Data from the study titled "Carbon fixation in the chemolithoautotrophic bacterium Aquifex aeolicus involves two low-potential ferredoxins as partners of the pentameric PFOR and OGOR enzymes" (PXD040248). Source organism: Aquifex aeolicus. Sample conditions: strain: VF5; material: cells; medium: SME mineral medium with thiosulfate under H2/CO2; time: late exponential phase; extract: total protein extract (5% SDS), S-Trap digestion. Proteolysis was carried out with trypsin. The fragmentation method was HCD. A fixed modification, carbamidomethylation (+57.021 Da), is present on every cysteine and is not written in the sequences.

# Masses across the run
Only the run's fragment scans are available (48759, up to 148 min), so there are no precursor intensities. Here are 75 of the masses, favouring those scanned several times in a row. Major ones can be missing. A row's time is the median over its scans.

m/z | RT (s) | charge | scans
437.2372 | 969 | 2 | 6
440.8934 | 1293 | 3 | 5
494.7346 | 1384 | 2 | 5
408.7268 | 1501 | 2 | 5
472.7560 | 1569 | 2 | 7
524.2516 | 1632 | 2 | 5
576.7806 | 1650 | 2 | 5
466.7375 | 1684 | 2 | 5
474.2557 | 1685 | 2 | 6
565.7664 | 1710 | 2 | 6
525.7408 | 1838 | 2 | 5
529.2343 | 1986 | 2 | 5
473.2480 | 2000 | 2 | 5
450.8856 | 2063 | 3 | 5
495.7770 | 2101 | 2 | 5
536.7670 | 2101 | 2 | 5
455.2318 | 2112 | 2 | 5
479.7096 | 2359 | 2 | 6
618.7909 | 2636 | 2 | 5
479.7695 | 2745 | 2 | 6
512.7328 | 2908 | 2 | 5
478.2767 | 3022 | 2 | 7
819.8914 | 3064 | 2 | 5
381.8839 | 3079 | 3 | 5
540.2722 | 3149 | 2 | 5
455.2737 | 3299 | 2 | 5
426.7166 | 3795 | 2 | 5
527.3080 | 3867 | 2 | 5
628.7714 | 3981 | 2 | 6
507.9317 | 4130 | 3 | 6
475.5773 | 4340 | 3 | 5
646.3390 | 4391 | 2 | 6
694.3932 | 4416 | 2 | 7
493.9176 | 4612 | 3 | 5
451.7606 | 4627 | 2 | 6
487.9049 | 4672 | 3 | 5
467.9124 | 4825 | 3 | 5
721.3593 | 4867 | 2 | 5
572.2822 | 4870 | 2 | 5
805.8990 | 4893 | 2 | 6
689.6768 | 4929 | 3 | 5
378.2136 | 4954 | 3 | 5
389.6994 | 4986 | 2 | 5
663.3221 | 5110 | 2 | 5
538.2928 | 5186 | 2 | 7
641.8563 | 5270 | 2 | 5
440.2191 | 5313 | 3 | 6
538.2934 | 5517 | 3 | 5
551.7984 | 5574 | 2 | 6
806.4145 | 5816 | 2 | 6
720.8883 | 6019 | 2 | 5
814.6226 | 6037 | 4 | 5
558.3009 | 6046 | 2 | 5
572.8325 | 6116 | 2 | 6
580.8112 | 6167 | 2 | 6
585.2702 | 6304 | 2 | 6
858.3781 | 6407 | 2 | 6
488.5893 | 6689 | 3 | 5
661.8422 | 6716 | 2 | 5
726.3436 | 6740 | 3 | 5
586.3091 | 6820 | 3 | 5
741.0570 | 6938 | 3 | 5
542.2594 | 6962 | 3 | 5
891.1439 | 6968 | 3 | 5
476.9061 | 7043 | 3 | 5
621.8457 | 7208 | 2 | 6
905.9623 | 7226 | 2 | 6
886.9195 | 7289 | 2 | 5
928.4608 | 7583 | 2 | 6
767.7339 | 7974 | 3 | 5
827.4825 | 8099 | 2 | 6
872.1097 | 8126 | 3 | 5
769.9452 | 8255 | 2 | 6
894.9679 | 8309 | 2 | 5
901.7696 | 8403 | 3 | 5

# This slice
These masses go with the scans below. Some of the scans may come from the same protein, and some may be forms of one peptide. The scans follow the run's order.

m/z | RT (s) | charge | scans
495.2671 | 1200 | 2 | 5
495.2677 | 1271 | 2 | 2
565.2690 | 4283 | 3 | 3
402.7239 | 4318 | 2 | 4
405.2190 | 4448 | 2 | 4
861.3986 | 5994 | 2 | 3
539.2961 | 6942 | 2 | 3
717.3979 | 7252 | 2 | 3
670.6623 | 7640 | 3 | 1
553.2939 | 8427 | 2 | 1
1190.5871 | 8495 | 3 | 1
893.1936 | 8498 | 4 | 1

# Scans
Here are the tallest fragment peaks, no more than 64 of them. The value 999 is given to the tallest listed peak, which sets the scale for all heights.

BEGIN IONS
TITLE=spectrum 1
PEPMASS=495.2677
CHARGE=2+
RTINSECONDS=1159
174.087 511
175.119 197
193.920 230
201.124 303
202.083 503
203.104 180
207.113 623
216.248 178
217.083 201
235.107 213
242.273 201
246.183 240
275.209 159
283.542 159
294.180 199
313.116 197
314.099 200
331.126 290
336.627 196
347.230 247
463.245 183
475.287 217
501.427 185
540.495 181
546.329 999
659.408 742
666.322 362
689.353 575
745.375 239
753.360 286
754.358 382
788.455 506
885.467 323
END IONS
Fragment annotation:
246.183	y2
347.230	y3
475.287	y4
546.329	y5
659.408	y6
788.455	y7
202.083	b2
331.126	b3
313.116	b3-H2O
314.099	b3-NH3
174.087	a2
201.124	int(TV)
217.083	int(SE)
Likeliest peptide: NSEIAQTVK
Match confidence: 99%

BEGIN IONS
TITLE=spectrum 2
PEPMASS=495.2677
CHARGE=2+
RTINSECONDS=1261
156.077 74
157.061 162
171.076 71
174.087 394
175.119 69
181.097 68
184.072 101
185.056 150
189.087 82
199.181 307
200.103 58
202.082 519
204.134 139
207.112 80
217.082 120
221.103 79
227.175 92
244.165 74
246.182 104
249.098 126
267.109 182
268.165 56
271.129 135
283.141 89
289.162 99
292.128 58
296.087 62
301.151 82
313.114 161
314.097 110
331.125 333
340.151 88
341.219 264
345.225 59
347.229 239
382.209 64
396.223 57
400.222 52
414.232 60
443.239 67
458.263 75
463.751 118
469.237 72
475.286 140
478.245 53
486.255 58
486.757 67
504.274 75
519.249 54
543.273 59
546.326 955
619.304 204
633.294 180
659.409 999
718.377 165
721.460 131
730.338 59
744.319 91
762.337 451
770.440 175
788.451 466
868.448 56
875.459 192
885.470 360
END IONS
The same precursor as scan 1, but 2 min later. The peaks in common include that scan's b2, b3, y2, y3, y4, y5, y6 and y7.
Fragment annotation:
246.182	y2
347.229	y3
475.286	y4
546.326	y5
659.409	y6
788.451	y7
202.082	b2
331.125	b3
458.263	y4-NH3
770.440	y7-H2O
184.072	b2-H2O
185.056	b2-NH3
313.114	b3-H2O
314.097	b3-NH3
174.087	a2
486.757	prec-NH3++
189.087	int(SE-CO)
200.103	int(AQ)
217.082	int(SE)
283.141	int(AQT-H2O)
301.151	int(AQT)
400.222	int(AQTV)
414.232	int(IAQT)
Likeliest peptide: NSEIAQTVK
Match confidence: 99%

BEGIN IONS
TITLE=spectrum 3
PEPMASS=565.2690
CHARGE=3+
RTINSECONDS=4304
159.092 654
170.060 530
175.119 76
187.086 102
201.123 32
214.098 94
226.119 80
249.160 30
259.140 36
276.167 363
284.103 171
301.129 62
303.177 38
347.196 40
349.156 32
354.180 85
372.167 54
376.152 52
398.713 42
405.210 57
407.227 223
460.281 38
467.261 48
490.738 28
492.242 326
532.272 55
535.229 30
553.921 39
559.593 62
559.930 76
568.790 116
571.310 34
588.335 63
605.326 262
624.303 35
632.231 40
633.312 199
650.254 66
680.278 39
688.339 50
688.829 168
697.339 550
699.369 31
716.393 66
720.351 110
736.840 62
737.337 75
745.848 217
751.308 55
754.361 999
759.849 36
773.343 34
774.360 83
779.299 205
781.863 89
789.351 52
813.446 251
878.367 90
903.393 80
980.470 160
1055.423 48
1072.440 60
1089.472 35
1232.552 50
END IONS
Fragment annotation:
175.119	y1
276.167	y2
405.210	y3
492.242	y4
605.326	y5
720.351	y6
980.470	y8
490.738	y8++
568.790	y9++
633.312	y10++
697.339	y11++
754.361	y12++
301.129	b2
1089.472	b8
259.140	y2-NH3
624.303	y10-H2O++
688.339	y11-H2O++
688.829	y11-NH3++
745.848	y12-NH3++
284.103	b2-NH3
349.156	b5-NH3++
1072.440	b8-NH3
559.593	prec-NH3+++
201.123	int(IS)
376.152	int(PYD)
159.092	immonium W
559.930	prec-NH3+++ isotope
Likeliest peptide: WNQERPYDISETR
Match confidence: 99%
Likely co-fragmented peptide: FSHYDEVPQQIAEK, 3+, precursor 564.27. Ions: b3 372.167, b4 535.229, y5 588.335, b5 650.254, y6 716.393, b6 779.299, y7 813.446, b7 878.367

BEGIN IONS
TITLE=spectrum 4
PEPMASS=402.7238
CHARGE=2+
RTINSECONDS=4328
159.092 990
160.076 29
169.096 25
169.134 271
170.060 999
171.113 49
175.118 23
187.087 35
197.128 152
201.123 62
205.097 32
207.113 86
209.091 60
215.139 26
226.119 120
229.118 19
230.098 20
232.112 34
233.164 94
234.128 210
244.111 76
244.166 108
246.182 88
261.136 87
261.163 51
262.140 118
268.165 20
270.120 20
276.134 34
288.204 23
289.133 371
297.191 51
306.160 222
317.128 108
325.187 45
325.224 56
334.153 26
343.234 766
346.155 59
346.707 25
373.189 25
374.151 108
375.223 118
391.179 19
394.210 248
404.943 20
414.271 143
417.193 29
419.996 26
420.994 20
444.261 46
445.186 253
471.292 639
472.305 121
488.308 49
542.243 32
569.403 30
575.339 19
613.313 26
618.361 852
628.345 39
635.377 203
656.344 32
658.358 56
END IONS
Fragment annotation:
246.182	y2
343.234	y3
414.271	y4
471.292	y5
618.361	y6
334.153	b2
391.179	b3
325.224	y3-H2O
306.160	a2
394.210	prec-NH3++
169.096	int(AP)
169.134	int(PV-CO)
197.128	int(PV)
205.097	int(FG)
226.119	int(GAP)
268.165	int(APV)
276.134	int(FGA)
325.187	int(GAPV)
373.189	int(FGAP)
159.092	immonium W
Likeliest peptide: WFGAPVK
Match confidence: 99%

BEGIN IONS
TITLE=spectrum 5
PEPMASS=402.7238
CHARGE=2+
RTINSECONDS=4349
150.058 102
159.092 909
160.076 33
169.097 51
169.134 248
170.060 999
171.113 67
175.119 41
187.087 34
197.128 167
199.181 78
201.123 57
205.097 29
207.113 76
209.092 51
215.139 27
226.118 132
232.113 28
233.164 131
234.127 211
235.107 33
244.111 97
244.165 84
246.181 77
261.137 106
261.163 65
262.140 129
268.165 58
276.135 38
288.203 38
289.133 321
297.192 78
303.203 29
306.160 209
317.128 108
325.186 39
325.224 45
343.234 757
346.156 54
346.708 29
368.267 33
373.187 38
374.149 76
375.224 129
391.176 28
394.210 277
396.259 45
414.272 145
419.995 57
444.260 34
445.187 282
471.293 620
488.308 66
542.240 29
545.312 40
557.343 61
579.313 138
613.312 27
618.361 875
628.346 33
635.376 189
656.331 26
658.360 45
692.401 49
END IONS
The same precursor as scan 4 and at about the same time. Recurring here: that scan's b3, y2, y3, y4, y5 and y6.
Fragment annotation:
246.181	y2
343.234	y3
414.272	y4
471.293	y5
618.361	y6
391.176	b3
325.224	y3-H2O
396.259	y4-H2O
306.160	a2
394.210	prec-NH3++
169.097	int(AP)
169.134	int(PV-CO)
197.128	int(PV)
205.097	int(FG)
226.118	int(GAP)
268.165	int(APV)
276.135	int(FGA)
325.186	int(GAPV)
373.187	int(FGAP)
159.092	immonium W
Likeliest peptide: WFGAPVK
Match confidence: 99%

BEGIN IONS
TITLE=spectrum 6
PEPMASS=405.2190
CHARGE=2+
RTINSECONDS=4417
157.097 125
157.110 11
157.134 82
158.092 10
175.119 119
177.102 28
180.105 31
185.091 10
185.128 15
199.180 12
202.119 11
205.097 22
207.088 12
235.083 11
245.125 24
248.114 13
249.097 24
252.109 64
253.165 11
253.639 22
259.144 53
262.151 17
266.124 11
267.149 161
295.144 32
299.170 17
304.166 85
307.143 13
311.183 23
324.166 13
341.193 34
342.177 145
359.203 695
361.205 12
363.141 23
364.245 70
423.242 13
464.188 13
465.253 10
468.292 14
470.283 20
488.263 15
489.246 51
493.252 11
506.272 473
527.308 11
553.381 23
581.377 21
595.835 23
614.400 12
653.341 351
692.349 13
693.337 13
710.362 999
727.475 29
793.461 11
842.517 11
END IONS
Fragment annotation:
175.119	y1
262.151	y2
359.203	y3
506.272	y4
253.639	y4++
653.341	y5
710.362	y6
157.097	b2
304.166	b3
157.110	y1-H2O
158.092	y1-NH3
245.125	y2-NH3
341.193	y3-H2O
342.177	y3-NH3
488.263	y4-H2O
489.246	y4-NH3
692.349	y6-H2O
693.337	y6-NH3
177.102	int(GF-CO)
185.091	int(PS)
205.097	int(GF)
267.149	int(FF-CO)
295.144	int(FF)
Likeliest peptide: VGFFPSR
Match confidence: 99%

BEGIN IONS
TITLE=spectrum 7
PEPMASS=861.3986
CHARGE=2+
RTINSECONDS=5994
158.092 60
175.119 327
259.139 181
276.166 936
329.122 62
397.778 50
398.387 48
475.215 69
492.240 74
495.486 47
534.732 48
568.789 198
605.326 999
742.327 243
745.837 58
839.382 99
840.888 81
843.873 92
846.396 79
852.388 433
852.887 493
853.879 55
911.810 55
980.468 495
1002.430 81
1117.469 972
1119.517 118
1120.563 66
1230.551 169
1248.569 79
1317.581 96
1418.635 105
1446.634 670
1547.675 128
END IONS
Against scan 3, the neutral mass is about 28.00 Da heavier. Recurring here: that scan's y1, y2, y4, y5, y8 and y9++. Shifted by that mass: scan 3's b2 to 329.122, b8 to 1117.469.
Fragment annotation:
175.119	y1
276.166	y2
492.240	y4
605.326	y5
980.468	y8
568.789	y9++
329.122	b2
742.327	b5
839.382	b6
1117.469	b8
1230.551	b9
1317.581	b10
1446.634	b11
1547.675	b12
158.092	y1-NH3
259.139	y2-NH3
475.215	y4-NH3
1418.635	a11
852.388	prec-H2O++
852.887	prec-NH3++
Likeliest peptide: [Formyl]-WNQERPYDISETR
Match confidence: 90%

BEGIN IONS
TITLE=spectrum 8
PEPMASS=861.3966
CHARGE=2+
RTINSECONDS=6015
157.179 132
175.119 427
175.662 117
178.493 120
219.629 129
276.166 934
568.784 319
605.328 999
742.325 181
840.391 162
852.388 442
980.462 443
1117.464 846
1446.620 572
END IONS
Fragment annotation:
175.119	y1
276.166	y2
605.328	y5
980.462	y8
568.784	y9++
742.325	b5
1117.464	b8
1446.620	b11
852.388	prec-H2O++
Likeliest peptide: [Formyl]-WNQERPYDISETR
Match confidence: 40%

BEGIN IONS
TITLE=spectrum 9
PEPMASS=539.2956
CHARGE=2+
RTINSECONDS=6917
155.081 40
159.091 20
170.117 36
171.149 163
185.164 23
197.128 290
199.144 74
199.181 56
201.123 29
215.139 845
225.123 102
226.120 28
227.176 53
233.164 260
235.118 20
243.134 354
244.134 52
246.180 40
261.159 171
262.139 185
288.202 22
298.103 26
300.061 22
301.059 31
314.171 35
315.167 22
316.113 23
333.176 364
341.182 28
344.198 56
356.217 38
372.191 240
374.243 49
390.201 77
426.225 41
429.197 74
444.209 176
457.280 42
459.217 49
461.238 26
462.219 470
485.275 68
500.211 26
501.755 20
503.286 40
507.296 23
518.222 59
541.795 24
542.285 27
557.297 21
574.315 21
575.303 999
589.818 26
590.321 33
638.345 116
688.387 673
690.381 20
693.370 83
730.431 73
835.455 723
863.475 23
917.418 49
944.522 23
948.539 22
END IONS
Fragment annotation:
262.139	y2
333.176	y3
462.219	y4
575.303	y5
688.387	y6
835.455	y7
948.539	y8
243.134	b2
390.201	b3
503.286	b4
315.167	y3-H2O
444.209	y4-H2O
557.297	y5-H2O
225.123	b2-H2O
372.191	b3-H2O
485.275	b4-H2O
215.139	a2
199.181	int(LL-CO)
227.176	int(LL)
233.164	int(LF-CO)
261.159	int(LF)
298.103	int(EAD-H2O)
314.171	int(LEA)
316.113	int(EAD)
356.217	int(LLE)
374.243	int(LFL)
429.197	int(LEAD)
Likeliest peptide: ELFLLEADK
Match confidence: 99%

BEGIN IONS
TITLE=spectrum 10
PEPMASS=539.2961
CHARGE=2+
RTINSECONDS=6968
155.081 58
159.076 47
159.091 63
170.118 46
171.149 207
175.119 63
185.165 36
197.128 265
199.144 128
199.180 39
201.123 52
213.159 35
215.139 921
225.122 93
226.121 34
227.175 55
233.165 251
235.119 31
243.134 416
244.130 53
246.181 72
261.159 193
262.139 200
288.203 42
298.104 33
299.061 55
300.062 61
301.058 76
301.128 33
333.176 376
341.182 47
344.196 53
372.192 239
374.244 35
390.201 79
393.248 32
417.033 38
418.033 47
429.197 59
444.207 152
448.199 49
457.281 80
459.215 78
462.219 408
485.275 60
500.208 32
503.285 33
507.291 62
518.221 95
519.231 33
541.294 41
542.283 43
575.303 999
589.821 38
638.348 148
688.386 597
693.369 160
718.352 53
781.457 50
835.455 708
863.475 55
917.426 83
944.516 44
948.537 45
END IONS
The same precursor as scan 9. The peaks in common include scan 9's b4, y2, y3, y4, y5, y6, y7 and y8.
Fragment annotation:
262.139	y2
333.176	y3
462.219	y4
575.303	y5
688.386	y6
835.455	y7
948.537	y8
243.134	b2
390.201	b3
503.285	b4
244.130	y2-H2O
444.207	y4-H2O
225.122	b2-H2O
372.192	b3-H2O
485.275	b4-H2O
215.139	a2
199.180	int(LL-CO)
227.175	int(LL)
233.165	int(LF-CO)
261.159	int(LF)
374.244	int(LFL)
429.197	int(LEAD)
Likeliest peptide: ELFLLEADK
Match confidence: 99%

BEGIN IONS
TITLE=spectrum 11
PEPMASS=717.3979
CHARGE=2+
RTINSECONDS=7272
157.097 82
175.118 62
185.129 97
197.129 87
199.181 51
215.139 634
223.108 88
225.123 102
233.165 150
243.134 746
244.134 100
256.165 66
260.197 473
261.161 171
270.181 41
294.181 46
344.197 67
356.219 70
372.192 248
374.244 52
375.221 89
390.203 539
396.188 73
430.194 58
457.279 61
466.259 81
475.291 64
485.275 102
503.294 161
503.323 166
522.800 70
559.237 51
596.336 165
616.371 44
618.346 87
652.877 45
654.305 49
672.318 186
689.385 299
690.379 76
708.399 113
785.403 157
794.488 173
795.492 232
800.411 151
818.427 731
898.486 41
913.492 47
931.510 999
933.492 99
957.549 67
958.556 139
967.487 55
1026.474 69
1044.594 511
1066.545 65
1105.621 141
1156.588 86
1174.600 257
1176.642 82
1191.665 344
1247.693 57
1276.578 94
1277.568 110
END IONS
Relative to scan 10, this peptide measures about 356.20 Da heavier. The peaks in common include scan 10's b2 and b3. Moved by the same mass: scan 10's y2 to 618.346 (y5 here), y3 to 689.385 (y6 here), y4 to 818.427 (y7 here), y5 to 931.510 (y8 here), y6 to 1044.594 (y9 here).
Fragment annotation:
260.197	y2
375.221	y3
503.323	y4
618.346	y5
689.385	y6
818.427	y7
931.510	y8
466.259	y8++
1044.594	y9
522.800	y9++
1191.665	y10
596.336	y10++
652.877	y11++
243.134	b2
390.203	b3
616.371	b5
1174.600	b10
800.411	y7-H2O
913.492	y8-H2O
225.123	b2-H2O
372.192	b3-H2O
485.275	b4-H2O
1156.588	b10-H2O
215.139	a2
708.399	prec-H2O++
233.165	int(LF-CO)
261.161	int(LF)
356.219	int(LLE)
374.244	int(LFL)
430.194	int(ADKD)
Likeliest peptide: ELFLLEADKDLK
Match confidence: 99%

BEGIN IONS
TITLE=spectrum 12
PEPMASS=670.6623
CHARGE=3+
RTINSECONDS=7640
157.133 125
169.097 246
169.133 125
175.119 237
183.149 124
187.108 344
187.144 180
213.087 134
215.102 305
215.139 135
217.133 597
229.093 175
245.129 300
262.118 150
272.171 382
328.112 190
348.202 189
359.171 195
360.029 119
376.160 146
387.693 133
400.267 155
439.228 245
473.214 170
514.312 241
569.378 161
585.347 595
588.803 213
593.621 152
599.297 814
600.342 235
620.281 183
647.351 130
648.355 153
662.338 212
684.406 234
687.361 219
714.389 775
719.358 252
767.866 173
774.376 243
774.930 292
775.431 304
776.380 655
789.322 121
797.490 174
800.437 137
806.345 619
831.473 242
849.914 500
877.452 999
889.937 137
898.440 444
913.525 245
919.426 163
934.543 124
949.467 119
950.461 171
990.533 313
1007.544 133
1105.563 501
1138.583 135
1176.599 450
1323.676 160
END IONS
Fragment annotation:
175.119	y1
272.171	y2
400.267	y3
514.312	y4
585.347	y5
714.389	y6
877.452	y7
439.228	y7++
990.533	y8
1105.563	y9
1176.599	y10
588.803	y10++
1323.676	y11
662.338	y11++
719.358	y12++
776.380	y13++
849.914	y14++
898.440	y15++
599.297	y15+++
215.102	b2
767.866	y13-NH3++
187.108	a2
213.087	int(DP)
217.133	int(PF-CO)
229.093	int(NN)
245.129	int(PF)
262.118	int(FN)
359.171	int(PFN)
376.160	int(FNN)
473.214	int(PFNN)
620.281	int(PFNNF)
Likeliest peptide: VDPFNNFADIYEANKPR
Match confidence: 99%

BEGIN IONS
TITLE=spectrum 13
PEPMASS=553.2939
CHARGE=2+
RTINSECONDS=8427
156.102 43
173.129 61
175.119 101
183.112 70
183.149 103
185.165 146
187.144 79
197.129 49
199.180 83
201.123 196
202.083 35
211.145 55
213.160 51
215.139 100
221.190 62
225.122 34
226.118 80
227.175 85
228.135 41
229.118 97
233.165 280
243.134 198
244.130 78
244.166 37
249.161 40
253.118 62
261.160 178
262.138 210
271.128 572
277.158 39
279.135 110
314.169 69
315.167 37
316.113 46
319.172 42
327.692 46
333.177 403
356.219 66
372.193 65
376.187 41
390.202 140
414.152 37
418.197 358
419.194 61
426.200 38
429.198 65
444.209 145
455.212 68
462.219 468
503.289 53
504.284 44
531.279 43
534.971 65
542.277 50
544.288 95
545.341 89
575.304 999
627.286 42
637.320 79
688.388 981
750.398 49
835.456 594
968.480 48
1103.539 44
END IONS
Against scan 10, the neutral mass is about 28.00 Da heavier. Recurring here: that scan's y2, y3, y4, y5, y6 and y7. Shifted by that mass: scan 10's b2 to 271.128, b3 to 418.197, b4 to 531.279.
Fragment annotation:
262.138	y2
333.177	y3
462.219	y4
575.304	y5
688.388	y6
835.456	y7
271.128	b2
418.197	b3
531.279	b4
244.130	y2-H2O
315.167	y3-H2O
444.209	y4-H2O
253.118	b2-H2O
243.134	a2
390.202	a3
503.289	a4
544.288	prec-H2O++
199.180	int(LL-CO)
227.175	int(LL)
233.165	int(LF-CO)
261.160	int(LF)
314.169	int(LEA)
316.113	int(EAD)
356.219	int(LLE)
429.198	int(LEAD)
Likeliest peptide: [Formyl]-ELFLLEADK
Match confidence: 90%

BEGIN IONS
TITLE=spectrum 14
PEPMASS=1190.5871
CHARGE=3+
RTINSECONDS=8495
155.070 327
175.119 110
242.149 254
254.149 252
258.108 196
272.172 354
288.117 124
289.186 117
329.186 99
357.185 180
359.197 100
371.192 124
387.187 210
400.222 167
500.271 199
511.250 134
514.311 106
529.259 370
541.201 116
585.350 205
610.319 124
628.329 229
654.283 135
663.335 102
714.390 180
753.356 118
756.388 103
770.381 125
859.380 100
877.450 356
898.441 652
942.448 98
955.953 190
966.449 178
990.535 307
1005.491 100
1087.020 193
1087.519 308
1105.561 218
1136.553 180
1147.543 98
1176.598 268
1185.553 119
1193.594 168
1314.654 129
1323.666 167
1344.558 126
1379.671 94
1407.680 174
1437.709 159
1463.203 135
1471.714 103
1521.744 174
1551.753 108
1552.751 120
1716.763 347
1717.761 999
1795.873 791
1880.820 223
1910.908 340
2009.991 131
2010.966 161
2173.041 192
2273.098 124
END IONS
Against scan 12, this peptide measures about 1559.77 Da heavier. The peaks in common include scan 12's y5, y6, y7, y8, y9, y10, y11 and y15++.
Fragment annotation:
175.119	y1
272.172	y2
514.311	y4
585.350	y5
714.390	y6
877.450	y7
990.535	y8
1105.561	y9
1176.598	y10
1323.666	y11
1437.709	y12
1551.753	y13
1795.873	y15
898.441	y15++
1910.908	y16
955.953	y16++
1005.491	y17++
2173.041	y18
1087.020	y18++
1136.553	y19++
1314.654	y22++
1407.680	y24++
1471.714	y25++
400.222	b4
529.259	b5
628.329	b6
756.388	b7
942.448	b9
1185.553	b11
1463.203	y25-NH3++
254.149	b3-H2O
511.250	b5-H2O
610.319	b6-H2O
242.149	int(LQ)
258.108	int(QE)
371.192	int(LQE)
1087.519	y18++ isotope
1552.751	y13 isotope
Likeliest peptide: ASLQEVQGEGWIVYVDPFNNFADIYEANKPR
Match confidence: 99%

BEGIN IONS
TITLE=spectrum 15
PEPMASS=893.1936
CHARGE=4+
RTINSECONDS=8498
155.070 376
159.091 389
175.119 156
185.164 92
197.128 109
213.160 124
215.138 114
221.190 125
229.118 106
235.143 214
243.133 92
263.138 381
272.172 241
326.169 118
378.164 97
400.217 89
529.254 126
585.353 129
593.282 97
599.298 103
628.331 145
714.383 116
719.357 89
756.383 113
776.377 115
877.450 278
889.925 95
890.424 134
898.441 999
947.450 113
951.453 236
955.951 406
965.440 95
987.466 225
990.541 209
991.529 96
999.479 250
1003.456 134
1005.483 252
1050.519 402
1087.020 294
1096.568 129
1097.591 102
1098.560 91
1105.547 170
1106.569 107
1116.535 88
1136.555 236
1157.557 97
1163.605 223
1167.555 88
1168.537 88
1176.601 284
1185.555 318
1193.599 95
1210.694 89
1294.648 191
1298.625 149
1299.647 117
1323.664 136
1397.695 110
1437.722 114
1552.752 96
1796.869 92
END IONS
The same neutral mass as scan 14, in a different charge state and at about the same time. The peaks in common include scan 14's y10, y11, y12, y15++, y16++, y17++, y18++ and y19++.
Fragment annotation:
175.119	y1
272.172	y2
585.353	y5
714.383	y6
877.450	y7
990.541	y8
1105.547	y9
1176.601	y10
1323.664	y11
1437.722	y12
719.357	y12++
776.377	y13++
898.441	y15++
599.298	y15+++
955.951	y16++
1005.483	y17++
1087.020	y18++
1136.555	y19++
400.217	b4
529.254	b5
628.331	b6
756.383	b7
999.479	b10
1185.555	b11
1298.625	b12
1397.695	b13
889.925	y15-NH3++
947.450	y16-NH3++
1167.555	b11-H2O
1168.537	b11-NH3
1157.557	a11
185.164	int(IV-CO)
213.160	int(IV)
229.118	int(EV)
235.143	int(VY-CO)
263.138	int(VY)
378.164	int(YVD)
159.091	immonium W
890.424	y15-NH3++ isotope
Likeliest peptide: ASLQEVQGEGWIVYVDPFNNFADIYEANKPR
Match confidence: 90%

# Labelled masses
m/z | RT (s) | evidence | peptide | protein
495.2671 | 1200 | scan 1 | NSEIAQTVK | aq_1163
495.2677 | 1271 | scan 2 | NSEIAQTVK | aq_1163
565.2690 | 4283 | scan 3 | WNQERPYDISETR | aq_1163
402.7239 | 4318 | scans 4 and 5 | WFGAPVK | aq_1163
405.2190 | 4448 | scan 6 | VGFFPSR | aq_1163
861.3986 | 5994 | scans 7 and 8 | [Formyl]-WNQERPYDISETR | aq_1163
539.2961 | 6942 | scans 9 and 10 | ELFLLEADK | aq_1163
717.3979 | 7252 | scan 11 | ELFLLEADKDLK | aq_1163
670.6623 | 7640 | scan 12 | VDPFNNFADIYEANKPR | aq_1163
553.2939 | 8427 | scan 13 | [Formyl]-ELFLLEADK | aq_1163
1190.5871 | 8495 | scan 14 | ASLQEVQGEGWIVYVDPFNNFADIYEANKPR | aq_1163
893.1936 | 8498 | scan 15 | ASLQEVQGEGWIVYVDPFNNFADIYEANKPR | aq_1163

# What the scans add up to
- Scans 1, 2, 3, 4, 5, 6, 7, 9, 10, 11, 12, 13, 14 and 15: 8 peptides of Uncharacterized protein aq_1163 (aq_1163, O67227). These scans cover residues 17-35, 47-86, 91-103 and 106-112 of its 125 residues. Scan 8 may belong here too.